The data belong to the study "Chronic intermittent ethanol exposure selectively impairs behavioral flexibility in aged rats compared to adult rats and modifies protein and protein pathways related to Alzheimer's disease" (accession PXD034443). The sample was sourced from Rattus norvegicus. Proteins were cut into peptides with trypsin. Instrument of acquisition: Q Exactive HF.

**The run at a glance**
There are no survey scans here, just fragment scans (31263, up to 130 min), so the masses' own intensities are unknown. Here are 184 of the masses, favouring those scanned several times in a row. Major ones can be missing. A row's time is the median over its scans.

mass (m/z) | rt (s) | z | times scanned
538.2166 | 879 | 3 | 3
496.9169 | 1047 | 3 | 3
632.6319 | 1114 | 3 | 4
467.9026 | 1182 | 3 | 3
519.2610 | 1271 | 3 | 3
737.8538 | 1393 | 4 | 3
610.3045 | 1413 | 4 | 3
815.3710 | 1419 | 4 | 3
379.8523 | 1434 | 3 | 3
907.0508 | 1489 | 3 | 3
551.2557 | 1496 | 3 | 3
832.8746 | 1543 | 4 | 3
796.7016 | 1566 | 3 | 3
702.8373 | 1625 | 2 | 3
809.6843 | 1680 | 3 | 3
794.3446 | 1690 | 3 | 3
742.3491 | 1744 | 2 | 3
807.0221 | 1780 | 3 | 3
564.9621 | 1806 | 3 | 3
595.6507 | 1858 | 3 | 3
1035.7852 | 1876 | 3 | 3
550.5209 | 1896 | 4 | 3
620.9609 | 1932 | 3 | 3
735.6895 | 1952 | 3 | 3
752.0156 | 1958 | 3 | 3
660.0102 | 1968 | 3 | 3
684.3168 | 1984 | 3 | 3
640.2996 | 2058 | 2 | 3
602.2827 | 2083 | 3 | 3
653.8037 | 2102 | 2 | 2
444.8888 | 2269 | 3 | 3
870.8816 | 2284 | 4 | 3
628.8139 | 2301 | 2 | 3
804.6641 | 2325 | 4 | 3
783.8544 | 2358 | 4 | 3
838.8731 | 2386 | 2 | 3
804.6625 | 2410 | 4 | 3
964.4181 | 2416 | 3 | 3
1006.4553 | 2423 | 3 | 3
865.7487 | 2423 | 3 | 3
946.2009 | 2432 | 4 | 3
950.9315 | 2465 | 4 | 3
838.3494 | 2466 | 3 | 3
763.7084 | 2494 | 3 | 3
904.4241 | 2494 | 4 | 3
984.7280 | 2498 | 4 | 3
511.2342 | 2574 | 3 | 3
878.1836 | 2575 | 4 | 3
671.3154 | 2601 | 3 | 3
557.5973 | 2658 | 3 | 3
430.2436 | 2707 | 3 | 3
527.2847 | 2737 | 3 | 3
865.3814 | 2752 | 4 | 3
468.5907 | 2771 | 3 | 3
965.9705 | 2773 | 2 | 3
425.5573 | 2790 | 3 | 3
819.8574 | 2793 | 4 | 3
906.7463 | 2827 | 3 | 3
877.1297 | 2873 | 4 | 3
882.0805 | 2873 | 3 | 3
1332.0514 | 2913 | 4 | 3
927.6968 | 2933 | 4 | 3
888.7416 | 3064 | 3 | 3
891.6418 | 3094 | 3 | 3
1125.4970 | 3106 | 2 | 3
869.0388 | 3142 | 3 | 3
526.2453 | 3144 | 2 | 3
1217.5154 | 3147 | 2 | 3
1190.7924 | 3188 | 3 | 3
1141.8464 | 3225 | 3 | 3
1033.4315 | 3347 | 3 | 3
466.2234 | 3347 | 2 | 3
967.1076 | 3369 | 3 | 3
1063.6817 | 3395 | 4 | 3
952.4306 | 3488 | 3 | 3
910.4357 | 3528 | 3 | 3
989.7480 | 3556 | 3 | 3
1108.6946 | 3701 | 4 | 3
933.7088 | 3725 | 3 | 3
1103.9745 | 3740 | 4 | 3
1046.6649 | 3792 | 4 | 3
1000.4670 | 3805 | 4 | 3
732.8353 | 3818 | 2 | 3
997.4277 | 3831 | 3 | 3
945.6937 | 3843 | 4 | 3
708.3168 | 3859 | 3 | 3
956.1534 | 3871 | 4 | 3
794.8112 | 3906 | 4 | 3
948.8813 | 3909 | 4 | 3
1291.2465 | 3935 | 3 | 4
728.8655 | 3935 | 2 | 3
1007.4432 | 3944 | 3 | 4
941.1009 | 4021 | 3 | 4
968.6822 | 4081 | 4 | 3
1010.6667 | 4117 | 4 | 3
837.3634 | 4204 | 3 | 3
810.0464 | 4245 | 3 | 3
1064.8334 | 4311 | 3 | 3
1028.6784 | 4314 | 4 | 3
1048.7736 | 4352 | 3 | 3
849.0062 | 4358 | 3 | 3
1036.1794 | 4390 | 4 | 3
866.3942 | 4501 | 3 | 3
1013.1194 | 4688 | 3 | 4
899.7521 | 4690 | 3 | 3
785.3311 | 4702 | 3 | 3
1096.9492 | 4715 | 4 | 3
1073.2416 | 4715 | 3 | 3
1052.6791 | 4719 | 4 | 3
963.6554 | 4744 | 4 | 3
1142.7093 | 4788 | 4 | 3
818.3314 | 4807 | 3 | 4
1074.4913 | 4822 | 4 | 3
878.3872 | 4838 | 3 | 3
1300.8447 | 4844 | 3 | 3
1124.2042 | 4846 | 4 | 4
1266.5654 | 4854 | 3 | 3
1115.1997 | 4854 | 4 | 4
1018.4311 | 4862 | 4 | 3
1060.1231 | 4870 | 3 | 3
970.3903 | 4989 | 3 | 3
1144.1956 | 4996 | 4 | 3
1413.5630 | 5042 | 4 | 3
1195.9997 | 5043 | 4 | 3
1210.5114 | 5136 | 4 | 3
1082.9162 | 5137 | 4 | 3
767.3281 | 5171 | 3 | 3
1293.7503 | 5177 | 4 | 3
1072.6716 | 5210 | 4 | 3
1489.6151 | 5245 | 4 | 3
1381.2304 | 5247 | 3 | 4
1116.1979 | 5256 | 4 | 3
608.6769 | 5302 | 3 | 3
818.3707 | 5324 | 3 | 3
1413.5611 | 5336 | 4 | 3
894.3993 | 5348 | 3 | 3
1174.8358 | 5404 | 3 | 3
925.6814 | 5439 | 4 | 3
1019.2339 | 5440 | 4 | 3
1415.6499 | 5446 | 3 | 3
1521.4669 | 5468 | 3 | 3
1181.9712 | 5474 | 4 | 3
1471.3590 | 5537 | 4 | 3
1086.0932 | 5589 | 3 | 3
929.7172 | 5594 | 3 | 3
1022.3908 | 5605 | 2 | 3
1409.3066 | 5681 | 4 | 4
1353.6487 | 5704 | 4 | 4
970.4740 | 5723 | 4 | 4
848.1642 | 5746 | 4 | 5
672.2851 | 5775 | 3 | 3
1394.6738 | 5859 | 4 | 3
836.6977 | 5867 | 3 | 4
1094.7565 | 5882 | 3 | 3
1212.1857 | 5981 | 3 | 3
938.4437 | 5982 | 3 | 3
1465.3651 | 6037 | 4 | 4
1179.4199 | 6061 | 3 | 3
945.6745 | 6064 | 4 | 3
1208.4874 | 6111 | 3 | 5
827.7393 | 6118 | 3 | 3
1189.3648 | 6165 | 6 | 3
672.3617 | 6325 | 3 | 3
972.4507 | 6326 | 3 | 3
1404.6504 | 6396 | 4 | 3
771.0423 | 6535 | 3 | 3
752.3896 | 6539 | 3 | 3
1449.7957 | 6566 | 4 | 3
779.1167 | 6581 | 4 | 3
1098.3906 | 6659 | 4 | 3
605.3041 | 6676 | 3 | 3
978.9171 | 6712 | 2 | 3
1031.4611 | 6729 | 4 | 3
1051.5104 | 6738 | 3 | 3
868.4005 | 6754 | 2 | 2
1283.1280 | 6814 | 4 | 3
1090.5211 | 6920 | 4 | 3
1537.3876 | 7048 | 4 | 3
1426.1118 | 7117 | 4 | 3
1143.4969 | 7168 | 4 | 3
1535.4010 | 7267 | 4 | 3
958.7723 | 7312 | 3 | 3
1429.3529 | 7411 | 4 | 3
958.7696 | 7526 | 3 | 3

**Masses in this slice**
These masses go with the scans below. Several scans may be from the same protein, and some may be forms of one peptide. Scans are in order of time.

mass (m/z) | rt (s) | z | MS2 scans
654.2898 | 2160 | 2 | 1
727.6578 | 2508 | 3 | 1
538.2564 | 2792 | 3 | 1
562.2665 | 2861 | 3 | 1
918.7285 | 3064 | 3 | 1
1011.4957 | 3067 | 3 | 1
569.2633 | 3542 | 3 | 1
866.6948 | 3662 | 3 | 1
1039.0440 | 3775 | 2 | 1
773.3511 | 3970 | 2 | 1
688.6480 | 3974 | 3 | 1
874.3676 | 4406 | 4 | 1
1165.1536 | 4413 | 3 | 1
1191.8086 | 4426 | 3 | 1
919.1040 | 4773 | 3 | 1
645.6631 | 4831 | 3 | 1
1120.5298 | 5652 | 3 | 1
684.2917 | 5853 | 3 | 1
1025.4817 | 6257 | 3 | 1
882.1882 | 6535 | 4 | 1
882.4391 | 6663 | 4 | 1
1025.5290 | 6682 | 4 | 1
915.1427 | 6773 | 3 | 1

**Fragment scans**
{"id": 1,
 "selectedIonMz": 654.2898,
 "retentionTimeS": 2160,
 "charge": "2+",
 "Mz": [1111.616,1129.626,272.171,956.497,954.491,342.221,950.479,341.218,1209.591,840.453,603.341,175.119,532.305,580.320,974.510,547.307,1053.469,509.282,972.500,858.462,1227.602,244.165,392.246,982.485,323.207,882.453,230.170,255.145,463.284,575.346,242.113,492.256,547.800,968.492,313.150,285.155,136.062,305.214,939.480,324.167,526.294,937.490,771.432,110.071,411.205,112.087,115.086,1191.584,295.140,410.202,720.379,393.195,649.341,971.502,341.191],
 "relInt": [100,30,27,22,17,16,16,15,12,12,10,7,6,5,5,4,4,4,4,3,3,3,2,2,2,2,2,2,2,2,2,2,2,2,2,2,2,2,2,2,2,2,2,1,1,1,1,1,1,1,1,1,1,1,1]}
Peptide: [TMTpro]-SAS[Phospho]APAS[Phospho]PR - 99%
Assigned peaks: 112.087 (R-NH3 immonium), 175.119 (y1), 255.145 (y2-NH3), 272.171 (y2), 305.214 (whole tag), 341.191 (y3-H3PO4), 392.246 (b1), 463.284 (b2), 509.282 (y5-H3PO4), 532.305 (b3-H3PO4), 580.320 (y6-H3PO4), 603.341 (b4-H3PO4), 771.432 (b6-H3PO4)

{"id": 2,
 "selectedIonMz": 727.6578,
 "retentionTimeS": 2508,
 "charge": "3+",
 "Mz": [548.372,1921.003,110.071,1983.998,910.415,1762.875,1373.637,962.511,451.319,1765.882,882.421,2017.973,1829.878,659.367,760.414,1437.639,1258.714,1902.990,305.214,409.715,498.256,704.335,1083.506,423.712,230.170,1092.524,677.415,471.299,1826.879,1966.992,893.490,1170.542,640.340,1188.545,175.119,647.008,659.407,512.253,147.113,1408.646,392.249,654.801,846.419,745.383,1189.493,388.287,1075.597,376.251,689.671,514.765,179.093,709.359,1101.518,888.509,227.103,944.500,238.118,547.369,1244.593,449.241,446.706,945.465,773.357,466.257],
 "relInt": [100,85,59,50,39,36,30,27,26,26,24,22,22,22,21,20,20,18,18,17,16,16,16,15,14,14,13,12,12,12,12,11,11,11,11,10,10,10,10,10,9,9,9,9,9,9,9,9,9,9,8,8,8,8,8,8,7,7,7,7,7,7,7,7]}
Peptide: [TMTpro]-M[Oxidation]HDS[Phospho]HLS[Phospho]SEEPK[TMTpro] - 95%
Assigned peaks: 110.071 (H immonium), 305.214 (whole tag), 451.319 (y1), 512.253 (b6-H3PO4²⁺), 548.372 (y2), 640.340 (b3-CH4SO), 659.407 (y3-H2O), 677.415 (y3), 704.335 (b3), 773.357 (b4-H3PO4), 893.490 (y5), 910.415 (b5-H3PO4), 962.511 (y6-H3PO4), 1075.597 (y7-H3PO4)

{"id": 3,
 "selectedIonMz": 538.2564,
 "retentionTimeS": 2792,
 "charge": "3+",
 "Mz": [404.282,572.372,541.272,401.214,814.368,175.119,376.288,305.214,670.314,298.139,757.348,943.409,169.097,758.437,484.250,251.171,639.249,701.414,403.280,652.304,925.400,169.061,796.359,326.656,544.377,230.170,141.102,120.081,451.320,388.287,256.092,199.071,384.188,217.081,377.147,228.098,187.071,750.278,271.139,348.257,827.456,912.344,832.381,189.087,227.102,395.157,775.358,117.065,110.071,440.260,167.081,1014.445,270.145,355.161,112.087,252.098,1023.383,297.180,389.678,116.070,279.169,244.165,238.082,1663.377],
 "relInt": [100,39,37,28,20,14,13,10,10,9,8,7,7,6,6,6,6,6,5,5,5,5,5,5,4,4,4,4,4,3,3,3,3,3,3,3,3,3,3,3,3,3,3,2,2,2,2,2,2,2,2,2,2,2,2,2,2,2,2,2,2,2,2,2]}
Peptide: [TMTpro]-VPAEGSEGT[Phospho]PER - 99%
Assigned peaks: 112.087 (R-NH3 immonium), 141.102 (internal PA-CO), 169.061 (internal EG-H2O), 169.097 (internal PA), 175.119 (y1), 187.071 (internal EG), 189.087 (internal SE-CO), 199.071 (internal SE-H2O), 217.081 (internal SE), 227.102 (internal PE), 271.139 (y5-H3PO4²⁺), 298.139 (internal PAE), 305.214 (whole tag), 355.161 (internal PAEG), 376.288 (a1), 384.188 (y3-NH3), 401.214 (y3), 404.282 (b1), 484.250 (y4-H3PO4), 541.272 (y5-H3PO4), 544.377 (a3), 572.372 (b3), 639.249 (y5), 670.314 (y6-H3PO4), 701.414 (b4), 750.278 (y6-H2O), 757.348 (y7-H3PO4), 758.437 (b5), 814.368 (y8-H3PO4), 827.456 (b6-H2O), 912.344 (y8), 943.409 (y9-H3PO4), 1014.445 (y10-H3PO4), 1023.383 (y9-H2O)

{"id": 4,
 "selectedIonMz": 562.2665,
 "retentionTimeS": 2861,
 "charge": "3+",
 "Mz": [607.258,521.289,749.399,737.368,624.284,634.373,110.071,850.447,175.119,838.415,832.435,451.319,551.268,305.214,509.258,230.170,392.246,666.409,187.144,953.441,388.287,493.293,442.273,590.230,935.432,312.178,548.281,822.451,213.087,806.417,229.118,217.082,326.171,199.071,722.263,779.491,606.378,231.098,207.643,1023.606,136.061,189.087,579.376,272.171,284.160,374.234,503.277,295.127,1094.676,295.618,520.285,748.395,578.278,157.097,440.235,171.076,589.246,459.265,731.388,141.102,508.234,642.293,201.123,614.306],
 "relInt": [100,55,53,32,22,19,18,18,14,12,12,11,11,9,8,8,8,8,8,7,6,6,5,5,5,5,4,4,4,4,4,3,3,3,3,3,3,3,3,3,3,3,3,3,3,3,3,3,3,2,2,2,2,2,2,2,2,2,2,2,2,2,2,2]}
Peptide: [TMTpro]-SELDTIDS[Phospho]QHR - 99%
Assigned peaks: 110.071 (H immonium), 175.119 (y1), 189.087 (internal DT-CO), 199.071 (internal DT-H2O), 201.123 (internal LD-CO), 217.082 (internal DT), 229.118 (internal LD), 305.214 (whole tag), 312.178 (y2), 392.246 (b1), 440.235 (y3), 493.293 (a2), 503.277 (b2-H2O), 509.258 (y4-H3PO4), 521.289 (b2), 606.378 (a3), 624.284 (y5-H3PO4), 634.373 (b3), 722.263 (y5), 731.388 (b4-H2O), 737.368 (y6-H3PO4), 749.399 (b4), 822.451 (a5), 832.435 (b5-H2O), 838.415 (y7-H3PO4), 850.447 (b5), 953.441 (y8-H3PO4)

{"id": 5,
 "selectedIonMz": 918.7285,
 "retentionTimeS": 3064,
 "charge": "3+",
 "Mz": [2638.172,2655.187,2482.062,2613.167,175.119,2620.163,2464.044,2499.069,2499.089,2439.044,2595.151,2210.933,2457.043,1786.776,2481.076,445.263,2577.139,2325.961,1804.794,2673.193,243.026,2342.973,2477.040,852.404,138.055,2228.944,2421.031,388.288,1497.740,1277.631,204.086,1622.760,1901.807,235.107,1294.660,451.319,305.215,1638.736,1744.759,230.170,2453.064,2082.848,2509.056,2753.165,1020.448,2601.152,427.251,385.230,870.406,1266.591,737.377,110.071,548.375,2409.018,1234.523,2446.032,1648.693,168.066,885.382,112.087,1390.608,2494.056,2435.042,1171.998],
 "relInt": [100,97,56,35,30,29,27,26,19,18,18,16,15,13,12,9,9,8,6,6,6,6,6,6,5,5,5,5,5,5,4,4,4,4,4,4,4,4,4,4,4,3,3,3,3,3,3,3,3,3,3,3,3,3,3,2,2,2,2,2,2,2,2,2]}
Peptide: [TMTpro]-S[Phospho]FSEDREEGWEQSGEGDGGRR - 70%; or [TMTpro]-SFS[Phospho]EDREEGWEQSGEGDGGRR - 15%
Assigned peaks under the best match: 112.087 (R-NH3 immonium), 175.119 (y1), 305.215 (whole tag), 427.251 (y4-H2O), 445.263 (y4), 737.377 (b4-H3PO4), 852.404 (b5-H3PO4), 1020.448 (b15-H3PO4²⁺), 1266.591 (b8-H3PO4), 1390.608 (y13), 1638.736 (b11-H3PO4), 1648.693 (y15), 1786.776 (y16-H2O), 1804.794 (y16), 1901.807 (y17-H2O), 2325.961 (b19-H3PO4), 2482.062 (b20-H3PO4)

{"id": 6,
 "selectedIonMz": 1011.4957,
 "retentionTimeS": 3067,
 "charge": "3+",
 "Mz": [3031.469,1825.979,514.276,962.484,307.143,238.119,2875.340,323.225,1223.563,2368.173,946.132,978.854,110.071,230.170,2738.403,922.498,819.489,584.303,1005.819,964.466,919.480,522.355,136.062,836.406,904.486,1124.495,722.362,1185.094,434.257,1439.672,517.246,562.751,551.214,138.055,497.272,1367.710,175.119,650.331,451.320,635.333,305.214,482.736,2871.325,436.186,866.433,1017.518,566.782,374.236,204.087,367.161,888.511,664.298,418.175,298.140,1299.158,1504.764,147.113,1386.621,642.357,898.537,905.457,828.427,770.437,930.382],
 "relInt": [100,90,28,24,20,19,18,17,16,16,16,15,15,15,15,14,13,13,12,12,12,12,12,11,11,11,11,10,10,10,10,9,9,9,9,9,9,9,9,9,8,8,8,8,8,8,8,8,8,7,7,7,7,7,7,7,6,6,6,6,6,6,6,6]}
Peptide: [TMTpro]-ESNSNQC[Carbamidomethyl]VYAAHNSVVIDEC[Carbamidomethyl]K[TMTpro] - 99%
Assigned peaks: 110.071 (H immonium), 305.214 (whole tag), 434.257 (b1), 451.320 (y1), 635.333 (b3), 722.362 (b4), 836.406 (b5), 905.457 (y13²⁺), 964.466 (b6), 1005.819 (parent-NH3³⁺), 1124.495 (b7), 1223.563 (b8), 1367.710 (y9), 1386.621 (b9), 1504.764 (y10)

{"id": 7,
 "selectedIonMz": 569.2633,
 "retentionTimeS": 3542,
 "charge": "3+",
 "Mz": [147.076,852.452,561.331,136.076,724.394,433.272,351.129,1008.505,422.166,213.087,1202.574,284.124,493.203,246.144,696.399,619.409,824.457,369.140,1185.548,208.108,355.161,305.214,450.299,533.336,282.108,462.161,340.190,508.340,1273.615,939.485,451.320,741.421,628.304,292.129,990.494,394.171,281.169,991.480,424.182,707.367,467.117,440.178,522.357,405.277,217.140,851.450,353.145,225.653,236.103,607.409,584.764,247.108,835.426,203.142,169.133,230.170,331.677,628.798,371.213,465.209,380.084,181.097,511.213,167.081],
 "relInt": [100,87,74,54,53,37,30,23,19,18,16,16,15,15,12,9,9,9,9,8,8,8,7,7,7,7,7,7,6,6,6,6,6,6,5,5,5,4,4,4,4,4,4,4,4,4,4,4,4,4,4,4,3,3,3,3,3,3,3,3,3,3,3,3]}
Peptide: [TMTpro]-QQYQSS[Phospho]PDAAVQ - 98%
Assigned peaks: 136.076 (Y immonium), 147.076 (y1), 213.087 (internal PD), 246.144 (y2), 284.124 (internal PDA), 292.129 (internal QY), 305.214 (whole tag), 355.161 (internal PDAA), 380.084 (internal S[Phospho]PD), 405.277 (a1), 433.272 (b1), 467.117 (internal SS[Phospho]PD), 533.336 (a2), 561.331 (b2), 696.399 (a3), 707.367 (b3-NH3), 724.394 (b3), 824.457 (a4), 835.426 (b4-NH3), 852.452 (b4), 939.485 (b5), 1008.505 (b6-H3PO4)

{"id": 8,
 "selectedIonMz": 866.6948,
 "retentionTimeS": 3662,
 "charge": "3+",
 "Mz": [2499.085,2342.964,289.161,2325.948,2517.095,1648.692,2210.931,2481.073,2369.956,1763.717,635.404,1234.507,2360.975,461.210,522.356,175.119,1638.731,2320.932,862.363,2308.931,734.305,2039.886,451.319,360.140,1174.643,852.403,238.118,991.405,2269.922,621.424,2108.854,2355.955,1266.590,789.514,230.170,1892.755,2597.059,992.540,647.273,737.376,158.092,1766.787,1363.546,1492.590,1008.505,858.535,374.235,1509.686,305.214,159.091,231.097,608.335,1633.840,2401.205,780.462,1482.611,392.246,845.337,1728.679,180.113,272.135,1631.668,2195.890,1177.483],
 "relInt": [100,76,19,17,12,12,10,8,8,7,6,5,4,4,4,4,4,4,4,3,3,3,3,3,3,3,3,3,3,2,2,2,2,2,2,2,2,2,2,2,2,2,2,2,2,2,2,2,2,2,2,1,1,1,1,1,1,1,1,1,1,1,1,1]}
Peptide: [TMTpro]-SFS[Phospho]EDREEGWEQSGEGDGGR - 80%; or [TMTpro]-S[Phospho]FSEDREEGWEQSGEGDGGR - 15%
Assigned peaks under the best match: 158.092 (y1-NH3), 159.091 (W immonium), 175.119 (y1), 272.135 (y3-NH3), 289.161 (y3), 305.214 (whole tag), 392.246 (b1), 461.210 (y5), 608.335 (b3-H3PO4), 647.273 (y7), 734.305 (y8), 737.376 (b4-H3PO4), 845.337 (y9-NH3), 852.403 (b5-H3PO4), 862.363 (y9), 991.405 (y10), 1008.505 (b6-H3PO4), 1177.483 (y11), 1234.507 (y12), 1266.590 (b8-H3PO4), 1363.546 (y13), 1492.590 (y14), 1509.686 (b10-H3PO4), 1631.668 (y15-NH3), 1638.731 (b11-H3PO4), 1648.692 (y15), 1763.717 (y16), 1766.787 (b12-H3PO4), 1892.755 (y17), 2039.886 (b15-H3PO4), 2108.854 (y19-H3PO4)

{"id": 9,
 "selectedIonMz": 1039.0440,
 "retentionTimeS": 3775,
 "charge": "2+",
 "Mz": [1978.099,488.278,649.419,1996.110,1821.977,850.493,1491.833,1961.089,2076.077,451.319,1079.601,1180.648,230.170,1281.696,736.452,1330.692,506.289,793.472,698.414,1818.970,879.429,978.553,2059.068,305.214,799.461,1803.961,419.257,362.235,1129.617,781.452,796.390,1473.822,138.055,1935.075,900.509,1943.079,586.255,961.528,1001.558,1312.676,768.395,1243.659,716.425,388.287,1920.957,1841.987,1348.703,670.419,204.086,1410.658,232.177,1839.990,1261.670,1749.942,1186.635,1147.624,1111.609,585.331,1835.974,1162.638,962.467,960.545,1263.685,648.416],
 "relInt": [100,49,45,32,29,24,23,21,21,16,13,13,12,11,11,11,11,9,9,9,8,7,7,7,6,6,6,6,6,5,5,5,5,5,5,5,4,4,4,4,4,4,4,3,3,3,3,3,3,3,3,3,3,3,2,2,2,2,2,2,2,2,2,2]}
Peptide: [TMTpro]-GGS[Phospho]PLTTTQGGSPTK[TMTpro] - 99%
Assigned peaks: 305.214 (whole tag), 362.235 (b1), 419.257 (b2), 451.319 (y1), 488.278 (b3-H3PO4), 585.331 (b4-H3PO4), 586.255 (b3), 649.419 (y3), 698.414 (b5-H3PO4), 736.452 (y4), 768.395 (a5), 793.472 (y5), 796.390 (b5), 799.461 (b6-H3PO4), 850.493 (y6), 879.429 (b6-H2O), 900.509 (b7-H3PO4), 960.545 (y7-H2O), 961.528 (y7-NH3), 978.553 (y7), 1001.558 (b8-H3PO4), 1079.601 (y8), 1129.617 (b9-H3PO4), 1162.638 (y9-H2O), 1180.648 (y9), 1186.635 (b10-H3PO4), 1243.659 (b11-H3PO4), 1263.685 (y10-H2O), 1281.696 (y10), 1330.692 (b12-H3PO4), 1410.658 (b12-H2O), 1473.822 (y12-H2O), 1491.833 (y12)

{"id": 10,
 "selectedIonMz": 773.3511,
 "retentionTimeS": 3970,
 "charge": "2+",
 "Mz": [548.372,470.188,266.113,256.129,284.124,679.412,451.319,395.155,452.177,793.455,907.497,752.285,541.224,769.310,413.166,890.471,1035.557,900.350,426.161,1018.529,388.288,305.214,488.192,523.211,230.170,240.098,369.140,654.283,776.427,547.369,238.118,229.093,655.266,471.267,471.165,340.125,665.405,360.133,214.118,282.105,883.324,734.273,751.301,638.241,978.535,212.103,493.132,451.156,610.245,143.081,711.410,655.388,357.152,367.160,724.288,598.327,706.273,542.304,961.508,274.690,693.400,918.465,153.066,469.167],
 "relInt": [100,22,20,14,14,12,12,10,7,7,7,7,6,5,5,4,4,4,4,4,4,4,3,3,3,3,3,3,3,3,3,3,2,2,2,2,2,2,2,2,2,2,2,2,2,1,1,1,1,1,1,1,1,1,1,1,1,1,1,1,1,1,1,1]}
Peptide: [Acetyl]-AS[Phospho]TEGANNMPK[TMTpro] - 75%; or [Acetyl]-AST[Phospho]EGANNMPK[TMTpro] - 20%
Assigned peaks under the best match: 229.093 (internal NN), 284.124 (b3-H3PO4), 305.214 (whole tag), 357.152 (internal GANN), 360.133 (internal NNM), 413.166 (b4-H3PO4), 451.319 (y1), 470.188 (b5-H3PO4), 493.132 (b4-H2O), 541.224 (b6-H3PO4), 548.372 (y2), 655.266 (b7-H3PO4), 679.412 (y3), 769.310 (b8-H3PO4), 776.427 (y4-NH3), 793.455 (y4), 890.471 (y5-NH3), 900.350 (b9-H3PO4), 907.497 (y5), 961.508 (y6-NH3), 978.535 (y6), 1018.529 (y7-NH3), 1035.557 (y7)

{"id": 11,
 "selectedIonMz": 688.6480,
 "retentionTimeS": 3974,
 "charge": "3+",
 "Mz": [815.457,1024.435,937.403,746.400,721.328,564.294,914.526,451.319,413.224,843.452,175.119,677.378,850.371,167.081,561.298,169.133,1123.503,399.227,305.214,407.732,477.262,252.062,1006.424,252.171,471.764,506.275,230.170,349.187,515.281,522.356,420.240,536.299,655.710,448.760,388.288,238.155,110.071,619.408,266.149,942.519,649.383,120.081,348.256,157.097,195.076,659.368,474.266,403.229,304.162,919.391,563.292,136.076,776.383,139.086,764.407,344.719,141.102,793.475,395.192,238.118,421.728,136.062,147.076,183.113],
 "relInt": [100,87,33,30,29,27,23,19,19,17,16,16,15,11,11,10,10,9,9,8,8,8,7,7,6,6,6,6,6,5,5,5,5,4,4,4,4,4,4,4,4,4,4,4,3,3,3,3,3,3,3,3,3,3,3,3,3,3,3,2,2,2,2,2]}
Peptide: [TMTpro]-DGSIS[Phospho]PVSSEC[Carbamidomethyl]SAVER - 99%
Assigned peaks: 175.119 (y1), 304.162 (y2), 305.214 (whole tag), 403.229 (y3), 420.240 (b1), 474.266 (y4), 477.262 (b2), 536.299 (a3), 561.298 (y5), 564.294 (b3), 649.383 (a4), 659.368 (b4-H2O), 677.378 (b4), 721.328 (y6), 746.400 (b5-H3PO4), 843.452 (b6-H3PO4), 850.371 (y7), 919.391 (y8-H2O), 937.403 (y8), 942.519 (b7-H3PO4), 1006.424 (y9-H2O), 1024.435 (y9), 1123.503 (y10)

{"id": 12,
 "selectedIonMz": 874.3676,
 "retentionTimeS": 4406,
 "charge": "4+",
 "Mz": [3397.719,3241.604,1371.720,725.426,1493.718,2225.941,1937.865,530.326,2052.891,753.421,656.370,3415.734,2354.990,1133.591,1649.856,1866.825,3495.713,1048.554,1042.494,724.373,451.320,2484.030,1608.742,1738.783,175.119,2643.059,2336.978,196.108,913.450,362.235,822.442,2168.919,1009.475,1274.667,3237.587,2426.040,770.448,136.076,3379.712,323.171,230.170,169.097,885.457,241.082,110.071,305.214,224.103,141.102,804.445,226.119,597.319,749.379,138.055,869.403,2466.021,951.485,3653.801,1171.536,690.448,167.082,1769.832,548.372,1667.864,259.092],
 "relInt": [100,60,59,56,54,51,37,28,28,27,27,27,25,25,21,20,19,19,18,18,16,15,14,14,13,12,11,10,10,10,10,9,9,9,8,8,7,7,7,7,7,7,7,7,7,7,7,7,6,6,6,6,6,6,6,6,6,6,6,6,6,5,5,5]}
Peptide: [TMTpro]-GPAGS[Phospho]PC[Carbamidomethyl]EEGDDAEEDGTSDLRDEASSVTR at M+1 - 99%
Assigned peaks: 175.119 (y1), 226.119 (internal PAG), 305.214 (whole tag), 362.235 (b1), 530.326 (b3), 656.370 (b5-H3PO4), 749.379 (y7), 753.421 (b6-H3PO4), 869.403 (y16²⁺), 913.450 (b7-H3PO4), 1042.494 (b8-H3PO4), 1133.591 (y10), 1171.536 (b9-H3PO4), 1493.718 (y14), 1608.742 (y15), 1866.825 (y17), 1937.865 (y18), 2052.891 (y19), 2643.059 (y24)

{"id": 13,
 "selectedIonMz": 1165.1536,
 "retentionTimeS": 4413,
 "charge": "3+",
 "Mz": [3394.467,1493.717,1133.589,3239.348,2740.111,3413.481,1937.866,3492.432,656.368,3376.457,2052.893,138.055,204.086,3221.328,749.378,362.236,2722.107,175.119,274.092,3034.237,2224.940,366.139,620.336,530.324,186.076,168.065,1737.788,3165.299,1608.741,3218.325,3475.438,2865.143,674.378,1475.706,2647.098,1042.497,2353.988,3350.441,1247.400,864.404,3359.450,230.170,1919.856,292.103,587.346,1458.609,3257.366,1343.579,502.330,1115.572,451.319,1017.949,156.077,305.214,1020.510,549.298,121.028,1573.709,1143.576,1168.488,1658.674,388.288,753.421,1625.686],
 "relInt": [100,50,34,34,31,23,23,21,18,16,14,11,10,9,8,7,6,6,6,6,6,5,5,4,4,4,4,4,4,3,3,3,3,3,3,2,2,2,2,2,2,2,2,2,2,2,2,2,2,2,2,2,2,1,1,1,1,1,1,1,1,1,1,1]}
Peptide: [TMTpro]-GPAGS[Phospho]PC[Carbamidomethyl]EEGDDAEEDGTSDLRDEASSVTR - 99%
Assigned peaks: 175.119 (y1), 305.214 (whole tag), 362.236 (b1), 502.330 (a3), 530.324 (b3), 549.298 (y5), 587.346 (b4), 620.336 (y6), 656.368 (b5-H3PO4), 749.378 (y7), 753.421 (b6-H3PO4), 864.404 (y8), 1017.949 (y19-H2O²⁺), 1020.510 (y9), 1042.497 (b8-H3PO4), 1115.572 (y10-H2O), 1133.589 (y10), 1168.488 (y22-H2O²⁺), 1343.579 (b11-H3PO4), 1458.609 (b12-H3PO4), 1475.706 (y14-H2O), 1493.717 (y14), 1608.741 (y15), 1737.788 (y16), 1919.856 (y18-H2O), 1937.866 (y18), 2052.893 (y19), 2224.940 (y21), 2353.988 (y22), 2647.098 (b23-H3PO4), 2722.107 (y25-H2O), 2740.111 (y25), 3034.237 (y29-H3PO4)

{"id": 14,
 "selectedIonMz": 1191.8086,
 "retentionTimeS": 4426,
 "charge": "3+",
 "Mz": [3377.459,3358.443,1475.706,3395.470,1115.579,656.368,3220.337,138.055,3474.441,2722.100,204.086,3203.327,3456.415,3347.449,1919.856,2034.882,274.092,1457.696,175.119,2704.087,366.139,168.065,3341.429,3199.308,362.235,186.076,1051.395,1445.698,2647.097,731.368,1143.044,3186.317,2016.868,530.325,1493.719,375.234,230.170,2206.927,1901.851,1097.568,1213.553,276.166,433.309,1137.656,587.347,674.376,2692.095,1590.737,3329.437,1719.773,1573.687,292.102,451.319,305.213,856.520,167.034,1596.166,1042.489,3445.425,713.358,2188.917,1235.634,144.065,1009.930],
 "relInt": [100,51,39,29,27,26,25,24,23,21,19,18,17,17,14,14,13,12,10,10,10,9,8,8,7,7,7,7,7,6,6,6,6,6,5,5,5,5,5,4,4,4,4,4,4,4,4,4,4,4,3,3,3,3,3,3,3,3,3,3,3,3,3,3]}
Against scan 13, this peptide measures about 79.97 Da heavier. The peaks in common include that scan's b1, b3, b4 and y1. Moved by the same mass: that scan's y10 to 1213.553, y14 to 1573.687.
Peptide: [TMTpro]-GPAGS[Phospho]PC[Carbamidomethyl]EEGDDAEEDGTSDLRDEASS[Phospho]VTR - 55%; or [TMTpro]-GPAGS[Phospho]PC[Carbamidomethyl]EEGDDAEEDGTSDLRDEAS[Phospho]SVTR - 45%
Assigned peaks under the best match: 175.119 (y1), 276.166 (y2), 305.213 (whole tag), 362.235 (b1), 375.234 (y3), 530.325 (b3), 587.347 (b4), 656.368 (b5-H3PO4), 731.368 (y7-H3PO4), 1042.489 (b8-H3PO4), 1115.579 (y10-H3PO4), 1213.553 (y10), 1475.706 (y14-H3PO4), 1573.687 (y14), 1590.737 (y15-H3PO4), 1719.773 (y16-H3PO4), 1919.856 (y18-H3PO4), 2034.882 (y19-H3PO4), 2206.927 (y21-H3PO4), 2647.097 (b23-H3PO4), 2722.100 (y25-H3PO4)

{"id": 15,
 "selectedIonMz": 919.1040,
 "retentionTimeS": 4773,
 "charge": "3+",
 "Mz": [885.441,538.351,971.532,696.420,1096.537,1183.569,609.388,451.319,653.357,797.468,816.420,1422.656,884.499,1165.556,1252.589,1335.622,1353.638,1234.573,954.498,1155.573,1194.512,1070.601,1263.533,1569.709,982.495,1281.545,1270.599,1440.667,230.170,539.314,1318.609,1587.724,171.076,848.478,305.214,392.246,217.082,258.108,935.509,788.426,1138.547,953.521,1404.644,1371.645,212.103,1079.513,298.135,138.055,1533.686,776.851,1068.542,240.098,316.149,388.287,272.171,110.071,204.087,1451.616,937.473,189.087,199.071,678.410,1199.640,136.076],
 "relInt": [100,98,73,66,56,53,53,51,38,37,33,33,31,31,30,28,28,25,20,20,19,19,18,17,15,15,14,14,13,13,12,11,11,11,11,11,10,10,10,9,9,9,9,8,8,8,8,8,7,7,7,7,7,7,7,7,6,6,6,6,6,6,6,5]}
Peptide: [TMTpro]-SFNYS[Phospho]PNSSTSEVSSTSASK[TMTpro] - 99%
Assigned peaks: 136.076 (Y immonium), 171.076 (internal ST-H2O), 189.087 (internal ST), 199.071 (internal SE-H2O), 212.103 (internal PN), 217.082 (internal SE), 305.214 (whole tag), 316.149 (internal SEV), 392.246 (b1), 451.319 (y1), 538.351 (y2), 539.314 (b2), 609.388 (y3), 653.357 (b3), 678.410 (y4-H2O), 696.420 (y4), 788.426 (a4), 797.468 (y5), 816.420 (b4), 884.499 (y6), 885.441 (b5-H3PO4), 953.521 (y7-H2O), 954.498 (y7-NH3), 971.532 (y7), 982.495 (b6-H3PO4), 1070.601 (y8), 1096.537 (b7-H3PO4), 1183.569 (b8-H3PO4), 1194.512 (b7), 1199.640 (y9), 1263.533 (b8-H2O), 1270.599 (b9-H3PO4), 1281.545 (b8), 1371.645 (b10-H3PO4), 1451.616 (b10-H2O), 1587.724 (b12-H3PO4)

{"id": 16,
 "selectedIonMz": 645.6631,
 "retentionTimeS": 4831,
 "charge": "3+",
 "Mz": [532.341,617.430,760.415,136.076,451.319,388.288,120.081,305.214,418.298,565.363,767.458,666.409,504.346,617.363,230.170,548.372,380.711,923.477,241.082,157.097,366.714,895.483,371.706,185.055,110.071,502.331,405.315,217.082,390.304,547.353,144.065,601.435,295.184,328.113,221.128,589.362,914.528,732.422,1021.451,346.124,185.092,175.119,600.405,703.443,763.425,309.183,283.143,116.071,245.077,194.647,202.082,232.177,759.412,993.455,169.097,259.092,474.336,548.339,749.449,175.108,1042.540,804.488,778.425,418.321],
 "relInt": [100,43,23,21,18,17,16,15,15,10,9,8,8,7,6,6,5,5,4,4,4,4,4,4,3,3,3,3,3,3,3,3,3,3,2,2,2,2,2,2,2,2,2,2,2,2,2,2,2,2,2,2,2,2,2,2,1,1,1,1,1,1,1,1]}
Peptide: [Acetyl]-TDS[Phospho]K[TMTpro]YFTTNK[TMTpro] - 90%; or [Acetyl]-TDSK[TMTpro]Y[Phospho]FTTNK[TMTpro] - 5%
Assigned peaks under the best match: 116.071 (a1), 120.081 (F immonium), 136.076 (Y immonium), 144.065 (b1), 241.082 (b2-H2O), 259.092 (b2), 305.214 (whole tag), 328.113 (b3-H3PO4), 380.711 (b4-H3PO4²⁺), 451.319 (y1), 547.353 (y2-H2O), 548.339 (y2-NH3), 565.363 (y2), 666.409 (y3), 749.449 (y4-H2O), 760.415 (b4-H3PO4), 767.458 (y4), 914.528 (y5), 923.477 (b5-H3PO4), 993.455 (a5), 1021.451 (b5)

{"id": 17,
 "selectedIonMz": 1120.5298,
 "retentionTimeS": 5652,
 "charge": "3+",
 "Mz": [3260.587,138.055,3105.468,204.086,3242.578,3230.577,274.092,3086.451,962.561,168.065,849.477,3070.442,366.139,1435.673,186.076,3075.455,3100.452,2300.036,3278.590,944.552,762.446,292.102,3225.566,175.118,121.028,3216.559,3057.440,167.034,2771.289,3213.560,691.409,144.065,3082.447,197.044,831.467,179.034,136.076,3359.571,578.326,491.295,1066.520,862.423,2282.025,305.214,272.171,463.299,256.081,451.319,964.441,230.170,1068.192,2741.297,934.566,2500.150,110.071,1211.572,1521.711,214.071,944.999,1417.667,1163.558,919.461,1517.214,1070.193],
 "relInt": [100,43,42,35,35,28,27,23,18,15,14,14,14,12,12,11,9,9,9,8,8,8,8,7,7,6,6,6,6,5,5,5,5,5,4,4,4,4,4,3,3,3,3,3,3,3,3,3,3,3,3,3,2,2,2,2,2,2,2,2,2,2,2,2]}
Peptide: [TMTpro]-WSLASLPSSGYGTNTPSSTVSSSSSS[Phospho]RER - 15%; or [TMTpro]-WSLASLPSSGYGTNTPSSTVSSSSS[Phospho]SRER - 15%; or [TMTpro]-WSLASLPSSGYGTNTPSSTVSSSS[Phospho]SSRER - 15%; or [TMTpro]-WSLASLPSSGYGTNTPSSTVSSS[Phospho]SSSRER - 10%
Assigned peaks under the best match: 136.076 (Y immonium), 175.118 (y1), 305.214 (whole tag), 463.299 (a1), 491.295 (b1), 578.326 (b2), 691.409 (b3), 762.446 (b4), 831.467 (b5-H2O), 849.477 (b5), 934.566 (a6), 944.552 (b6-H2O), 962.561 (b6), 964.441 (y9-H3PO4), 1435.673 (y14-H3PO4), 2300.036 (y23-H3PO4), 2500.150 (y25-H3PO4), 2771.289 (y28-H3PO4), 3359.571 (parent)

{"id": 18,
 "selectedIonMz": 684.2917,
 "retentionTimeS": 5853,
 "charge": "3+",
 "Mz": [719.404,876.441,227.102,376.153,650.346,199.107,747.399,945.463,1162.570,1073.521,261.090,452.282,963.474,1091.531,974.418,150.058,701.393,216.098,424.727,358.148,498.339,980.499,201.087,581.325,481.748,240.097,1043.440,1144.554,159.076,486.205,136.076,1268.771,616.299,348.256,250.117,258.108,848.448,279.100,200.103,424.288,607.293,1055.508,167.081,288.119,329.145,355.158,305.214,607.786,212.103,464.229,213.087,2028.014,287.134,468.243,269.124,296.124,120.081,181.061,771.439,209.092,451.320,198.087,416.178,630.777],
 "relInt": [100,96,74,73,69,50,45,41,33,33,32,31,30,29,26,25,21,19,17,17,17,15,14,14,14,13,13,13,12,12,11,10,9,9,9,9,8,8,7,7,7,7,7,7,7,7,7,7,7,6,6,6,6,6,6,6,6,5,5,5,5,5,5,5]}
Peptide: [TMTpro]-FES[Phospho]PESQASAEQPEM - 99%
Assigned peaks: 120.081 (F immonium), 150.058 (y1), 159.076 (internal AS), 198.087 (internal SQ-H2O), 199.107 (internal PE-CO), 200.103 (internal QA), 201.087 (internal AE), 209.092 (internal PE-H2O), 216.098 (internal SQ), 227.102 (internal PE), 240.097 (internal EQ-H2O), 258.108 (internal EQ), 261.090 (y2-H2O), 269.124 (internal SQA-H2O), 279.100 (y2), 287.134 (internal SQA), 288.119 (internal SAE), 305.214 (whole tag), 329.145 (internal AEQ), 355.158 (internal EQP), 376.153 (y3), 416.178 (internal ESQA), 424.288 (a1), 452.282 (b1), 486.205 (y4-H2O), 581.325 (b2), 650.346 (b3-H3PO4), 747.399 (b4-H3PO4), 876.441 (b5-H3PO4), 963.474 (b6-H3PO4), 974.418 (b5), 1043.440 (b6-H2O), 1091.531 (b7-H3PO4), 1162.570 (b8-H3PO4)

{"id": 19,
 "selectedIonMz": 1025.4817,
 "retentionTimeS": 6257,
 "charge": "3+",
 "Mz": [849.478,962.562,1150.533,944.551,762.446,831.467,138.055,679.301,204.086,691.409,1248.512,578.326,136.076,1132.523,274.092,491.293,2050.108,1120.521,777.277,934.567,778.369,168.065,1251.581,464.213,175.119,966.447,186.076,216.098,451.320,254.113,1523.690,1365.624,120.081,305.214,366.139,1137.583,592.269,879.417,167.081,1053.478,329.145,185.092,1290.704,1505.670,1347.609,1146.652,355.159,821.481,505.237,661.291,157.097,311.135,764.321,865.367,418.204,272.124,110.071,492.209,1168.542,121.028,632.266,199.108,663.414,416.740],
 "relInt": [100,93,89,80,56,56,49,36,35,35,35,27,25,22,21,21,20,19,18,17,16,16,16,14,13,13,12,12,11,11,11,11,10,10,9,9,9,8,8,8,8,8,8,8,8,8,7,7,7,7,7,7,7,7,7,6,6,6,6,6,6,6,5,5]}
Peptide: [TMTpro]-WSLASLPSSGYGTNTPSSTVSSSSSS[Phospho]R - 35%; or [TMTpro]-WSLASLPSSGYGTNTPSSTVSSSS[Phospho]SSR - 35%; or [TMTpro]-WSLASLPSSGYGTNTPSSTVSSSSS[Phospho]SR - 20%; or [TMTpro]-WSLASLPSSGYGTNTPSSTVSSS[Phospho]SSSR - 5%
Assigned peaks under the best match: 136.076 (Y immonium), 157.097 (internal PS-CO), 167.081 (internal PS-H2O), 175.119 (y1), 185.092 (internal PS), 199.108 (internal TP), 216.098 (internal TN), 254.113 (internal PSS-H2O), 272.124 (internal PSS), 305.214 (whole tag), 329.145 (internal PSSG), 418.204 (y4-H3PO4), 491.293 (b1), 492.209 (internal PSSGY), 505.237 (y5-H3PO4), 578.326 (b2), 592.269 (y6-H3PO4), 663.414 (a3), 679.301 (y7-H3PO4), 691.409 (b3), 762.446 (b4), 777.277 (y7), 778.369 (y8-H3PO4), 821.481 (a5), 831.467 (b5-H2O), 849.478 (b5), 879.417 (y9-H3PO4), 934.567 (a6), 944.551 (b6-H2O), 962.562 (b6), 966.447 (y10-H3PO4), 1053.478 (y11-H3PO4), 1146.652 (b8), 1150.533 (y12-H3PO4), 1248.512 (y12), 1251.581 (y13-H3PO4), 1290.704 (b10), 1365.624 (y14-H3PO4), 1523.690 (y16-H3PO4)

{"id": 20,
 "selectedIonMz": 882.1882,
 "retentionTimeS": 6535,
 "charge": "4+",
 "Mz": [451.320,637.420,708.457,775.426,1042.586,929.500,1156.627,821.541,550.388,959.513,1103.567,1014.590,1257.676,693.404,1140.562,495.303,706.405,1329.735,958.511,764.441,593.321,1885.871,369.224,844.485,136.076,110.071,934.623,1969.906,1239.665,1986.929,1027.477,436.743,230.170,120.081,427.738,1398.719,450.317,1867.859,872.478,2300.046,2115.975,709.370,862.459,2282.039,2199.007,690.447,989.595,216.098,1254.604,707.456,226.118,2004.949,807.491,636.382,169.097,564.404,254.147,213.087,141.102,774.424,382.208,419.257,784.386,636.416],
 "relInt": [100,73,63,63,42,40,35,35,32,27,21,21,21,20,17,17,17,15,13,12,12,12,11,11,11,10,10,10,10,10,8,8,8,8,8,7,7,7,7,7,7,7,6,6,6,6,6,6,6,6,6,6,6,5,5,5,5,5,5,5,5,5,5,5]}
Peptide: [TMTpro]-NSSLS[Phospho]PGLNTSNGDGSETETTSAILASVK[TMTpro] - 99%
Assigned peaks: 216.098 (internal NT), 382.208 (internal PGLN), 419.257 (b1), 451.320 (y1), 550.388 (y2), 593.321 (b3), 637.420 (y3), 690.447 (y4-H2O), 706.405 (b4), 708.457 (y4), 775.426 (b5-H3PO4), 821.541 (y5), 862.459 (y14-NH3²⁺), 872.478 (b6-H3PO4), 929.500 (b7-H3PO4), 934.623 (y6), 1027.477 (b7), 1042.586 (b8-H3PO4), 1140.562 (b8), 1156.627 (b9-H3PO4), 1254.604 (b9), 1257.676 (b10-H3PO4), 2004.949 (b18-H3PO4)

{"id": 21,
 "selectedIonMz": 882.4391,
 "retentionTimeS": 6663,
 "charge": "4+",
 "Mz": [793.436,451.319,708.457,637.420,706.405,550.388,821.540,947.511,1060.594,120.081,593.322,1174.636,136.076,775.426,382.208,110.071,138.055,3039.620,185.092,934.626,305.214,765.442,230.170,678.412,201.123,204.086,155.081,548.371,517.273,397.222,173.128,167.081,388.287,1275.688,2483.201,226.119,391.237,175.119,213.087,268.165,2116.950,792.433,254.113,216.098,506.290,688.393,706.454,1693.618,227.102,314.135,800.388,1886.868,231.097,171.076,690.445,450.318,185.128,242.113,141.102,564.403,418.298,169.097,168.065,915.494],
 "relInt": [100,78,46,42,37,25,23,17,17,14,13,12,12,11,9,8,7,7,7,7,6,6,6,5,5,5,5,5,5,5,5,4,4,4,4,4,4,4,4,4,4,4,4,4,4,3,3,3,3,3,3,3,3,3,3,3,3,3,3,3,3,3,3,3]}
Compared with scan 20, this peptide measures about 1.00 Da heavier. The peaks in common include scan 20's b3, b4, y1, y2, y3, y4, y5 and y6.
Peptide: [TMTpro]-NSSLSPGLNTS[Phospho]N[Deamidated]GDGSETETTSAILASVK[TMTpro] - 55%; or [TMTpro]-NSSLSPGLNTS[Phospho]NGDGSETETTSAILASVK[TMTpro] at M+1 - 5%; or [TMTpro]-NSSLSPGLNTSNGDGS[Phospho]ETETTSAILASVK[TMTpro] at M+1 - 5%; or [TMTpro]-NSSLSPGLNTSNGDGSETETTS[Phospho]AILASVK[TMTpro] at M+1 - 5%
Assigned peaks under the best match: 155.081 (internal PG), 167.081 (internal SP-H2O), 173.128 (internal SL-CO), 185.092 (internal SP), 185.128 (internal AI), 201.123 (internal SL), 213.087 (internal ET-H2O), 216.098 (internal NT), 231.097 (internal ET), 242.113 (internal SPG), 268.165 (internal PGL), 305.214 (whole tag), 382.208 (internal PGLN), 451.319 (y1), 506.290 (b2), 550.388 (y2), 593.322 (b3), 637.420 (y3), 678.412 (a4), 688.393 (b4-H2O), 690.445 (y4-H2O), 706.405 (b4), 708.457 (y4), 765.442 (a5), 775.426 (b5-H2O), 793.436 (b5), 821.540 (y5), 934.626 (y6), 947.511 (b7), 1060.594 (b8), 1174.636 (b9), 1275.688 (b10)

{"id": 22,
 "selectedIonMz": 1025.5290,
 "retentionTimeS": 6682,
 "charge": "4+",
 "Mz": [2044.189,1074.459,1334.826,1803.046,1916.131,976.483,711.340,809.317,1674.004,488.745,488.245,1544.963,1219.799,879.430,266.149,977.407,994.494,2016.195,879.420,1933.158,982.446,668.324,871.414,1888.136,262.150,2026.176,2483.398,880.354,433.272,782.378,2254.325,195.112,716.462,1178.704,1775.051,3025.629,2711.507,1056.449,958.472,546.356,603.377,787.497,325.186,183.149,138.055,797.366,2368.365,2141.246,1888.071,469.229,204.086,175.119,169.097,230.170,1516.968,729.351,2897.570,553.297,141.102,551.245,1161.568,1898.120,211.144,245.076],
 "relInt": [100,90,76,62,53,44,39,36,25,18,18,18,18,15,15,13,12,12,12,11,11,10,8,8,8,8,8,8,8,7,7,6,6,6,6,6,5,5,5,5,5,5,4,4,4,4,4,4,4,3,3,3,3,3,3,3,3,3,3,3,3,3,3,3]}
Peptide: [TMTpro]-QLGLAK[TMTpro]DPLEEIQPLNDLDEGQPPAPGS[Phospho]PESR - 99%
Assigned peaks: 141.102 (internal PA-CO), 169.097 (internal PA), 175.119 (y1), 183.149 (internal PL-CO), 195.112 (internal PP), 211.144 (internal PL), 245.076 (internal DE), 262.150 (y2), 266.149 (internal PPA), 325.186 (internal PLN), 433.272 (b1), 469.229 (internal PLEE), 488.245 (y4), 488.745 (y10-H3PO4²⁺), 546.356 (b2), 553.297 (internal PLNDL), 603.377 (b3), 668.324 (internal PLNDLD), 711.340 (y7-H3PO4), 716.462 (b4), 782.378 (y8-H3PO4), 787.497 (b5), 809.317 (y7), 879.430 (y9-H3PO4), 880.354 (y8), 976.483 (y10-H3PO4), 977.407 (y9), 1056.449 (y10-H2O), 1074.459 (y10), 1161.568 (y12-H3PO4), 1219.799 (b6), 1334.826 (b7), 1516.968 (a9), 1544.963 (b9), 1674.004 (b10), 1775.051 (a11), 1803.046 (b11), 1888.136 (a12), 1898.120 (b12-H2O), 1916.131 (b12), 2016.195 (a13), 2026.176 (b13-H2O), 2044.189 (b13), 2141.246 (b14), 2254.325 (b15), 2368.365 (b16), 2483.398 (b17), 2711.507 (b19), 2897.570 (b21), 3025.629 (b22)

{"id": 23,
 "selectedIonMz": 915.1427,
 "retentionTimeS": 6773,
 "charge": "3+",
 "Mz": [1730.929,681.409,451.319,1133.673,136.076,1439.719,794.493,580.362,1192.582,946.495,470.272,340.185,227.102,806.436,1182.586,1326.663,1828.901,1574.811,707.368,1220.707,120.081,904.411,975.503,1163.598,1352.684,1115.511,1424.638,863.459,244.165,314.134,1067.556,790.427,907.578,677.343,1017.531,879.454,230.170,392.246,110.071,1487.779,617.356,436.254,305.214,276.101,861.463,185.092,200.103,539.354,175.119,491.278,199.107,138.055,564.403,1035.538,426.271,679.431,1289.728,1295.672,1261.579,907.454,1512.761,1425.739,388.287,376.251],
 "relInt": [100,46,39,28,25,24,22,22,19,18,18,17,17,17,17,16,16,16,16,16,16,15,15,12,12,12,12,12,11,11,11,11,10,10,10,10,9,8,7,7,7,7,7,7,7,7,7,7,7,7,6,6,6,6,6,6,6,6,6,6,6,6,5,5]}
Peptide: [TMTpro]-AN[Deamidated]SFVGTAQY[Phospho]VSPELLTEK[TMTpro] - 90%
Assigned peaks: 120.081 (F immonium), 136.076 (Y immonium), 305.214 (whole tag), 314.134 (internal SPE), 340.185 (internal PEL), 376.251 (b1), 451.319 (y1), 491.278 (b2), 580.362 (y2), 681.409 (y3), 707.368 (b4-H2O), 794.493 (y4), 806.436 (b5-H2O), 863.459 (b6-H2O), 907.578 (y5), 1035.538 (b8-H2O), 1133.673 (y7), 1163.598 (b9-H2O), 1220.707 (y8), 1424.638 (b10)

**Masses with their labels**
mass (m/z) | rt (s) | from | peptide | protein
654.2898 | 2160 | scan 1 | [TMTpro]-SAS[Phospho]APAS[Phospho]PR | Ctnnd2
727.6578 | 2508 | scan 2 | [TMTpro]-M[Oxidation]HDS[Phospho]HLS[Phospho]SEEPK[TMTpro] | Slc1a2
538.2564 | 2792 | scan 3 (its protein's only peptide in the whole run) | [TMTpro]-VPAEGSEGT[Phospho]PER | Epg5 (rests on one peptide)
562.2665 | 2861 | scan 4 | [TMTpro]-SELDTIDS[Phospho]QHR | Slc1a2
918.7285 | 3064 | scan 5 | [TMTpro]-S[Phospho]FSEDREEGWEQSGEGDGGRR (site uncertain) | Mast3
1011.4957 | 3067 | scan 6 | [TMTpro]-ESNSNQC[Carbamidomethyl]VYAAHNSVVIDEC[Carbamidomethyl]K[TMTpro] | Slc1a2
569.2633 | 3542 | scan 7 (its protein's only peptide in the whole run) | [TMTpro]-QQYQSS[Phospho]PDAAVQ | Pdpk1 (rests on one peptide)
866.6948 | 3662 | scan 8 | [TMTpro]-SFS[Phospho]EDREEGWEQSGEGDGGR (site uncertain) | Mast3
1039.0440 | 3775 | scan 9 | [TMTpro]-GGS[Phospho]PLTTTQGGSPTK[TMTpro] | Ctnnd2
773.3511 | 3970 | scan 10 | [Acetyl]-AS[Phospho]TEGANNMPK[TMTpro] (site uncertain) | Slc1a2
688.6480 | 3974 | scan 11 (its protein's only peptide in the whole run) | [TMTpro]-DGSIS[Phospho]PVSSEC[Carbamidomethyl]SAVER | Zbtb44 (rests on one peptide)
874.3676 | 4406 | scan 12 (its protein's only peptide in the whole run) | [TMTpro]-GPAGS[Phospho]PC[Carbamidomethyl]EEGDDAEEDGTSDLRDEASSVTR at M+1 | Zc3h18 (rests on one peptide)
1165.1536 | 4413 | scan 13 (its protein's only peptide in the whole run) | [TMTpro]-GPAGS[Phospho]PC[Carbamidomethyl]EEGDDAEEDGTSDLRDEASSVTR | Zc3h18 (rests on one peptide)
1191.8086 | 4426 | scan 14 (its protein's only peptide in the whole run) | [TMTpro]-GPAGS[Phospho]PC[Carbamidomethyl]EEGDDAEEDGTSDLRDEASS[Phospho]VTR (site uncertain) | Zc3h18 (rests on one peptide)
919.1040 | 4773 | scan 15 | [TMTpro]-SFNYS[Phospho]PNSSTSEVSSTSASK[TMTpro] | Rprd2
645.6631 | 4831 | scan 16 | [Acetyl]-TDS[Phospho]K[TMTpro]YFTTNK[TMTpro] (site uncertain) | Ap2b1
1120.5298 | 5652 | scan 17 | [TMTpro]-WSLASLPSSGYGTNTPSSTVSSSSSS[Phospho]RER (only a guess) | Mast3, if the peptide is right
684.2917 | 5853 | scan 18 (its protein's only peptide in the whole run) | [TMTpro]-FES[Phospho]PESQASAEQPEM | Vps26a (rests on one peptide)
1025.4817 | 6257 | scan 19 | [TMTpro]-WSLASLPSSGYGTNTPSSTVSSSSSS[Phospho]R (site uncertain) | Mast3
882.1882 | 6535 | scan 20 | [TMTpro]-NSSLS[Phospho]PGLNTSNGDGSETETTSAILASVK[TMTpro] | Ctnnd2
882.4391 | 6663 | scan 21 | [TMTpro]-NSSLSPGLNTS[Phospho]N[Deamidated]GDGSETETTSAILASVK[TMTpro] (uncertain) | Ctnnd2, if the peptide is right
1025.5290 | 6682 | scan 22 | [TMTpro]-QLGLAK[TMTpro]DPLEEIQPLNDLDEGQPPAPGS[Phospho]PESR | Mast3
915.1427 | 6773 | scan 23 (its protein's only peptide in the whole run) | [TMTpro]-AN[Deamidated]SFVGTAQY[Phospho]VSPELLTEK[TMTpro] | Pdpk1 (rests on one peptide)

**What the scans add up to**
- Scans 1, 9 and 20: 3 peptides of Catenin delta 2 (Ctnnd2, F1M787). These scans cover residues 28-56, 262-276 and 1092-1100 of its 1247 residues. Scan 21 may belong here too.
- Scans 2, 4, 6 and 10: 4 peptides of Excitatory amino acid transporter 2 (Slc1a2, P31596). These scans cover residues 2-12, 18-29, 498-508 and 530-550 of its 573 residues.
- Scans 5, 8, 19 and 22: 4 peptides of non-specific serine/threonine protein kinase (Mast3, A0A8I6A5R8). These scans cover residues 115-141, 352-383 and 757-777 of its 1330 residues. Scan 17 may belong here too.
- Scans 7 and 23: 2 peptides of 3-phosphoinositide-dependent protein kinase 1 (Pdpk1, O55173). These scans cover residues 242-260 and 548-559 of its 559 residues.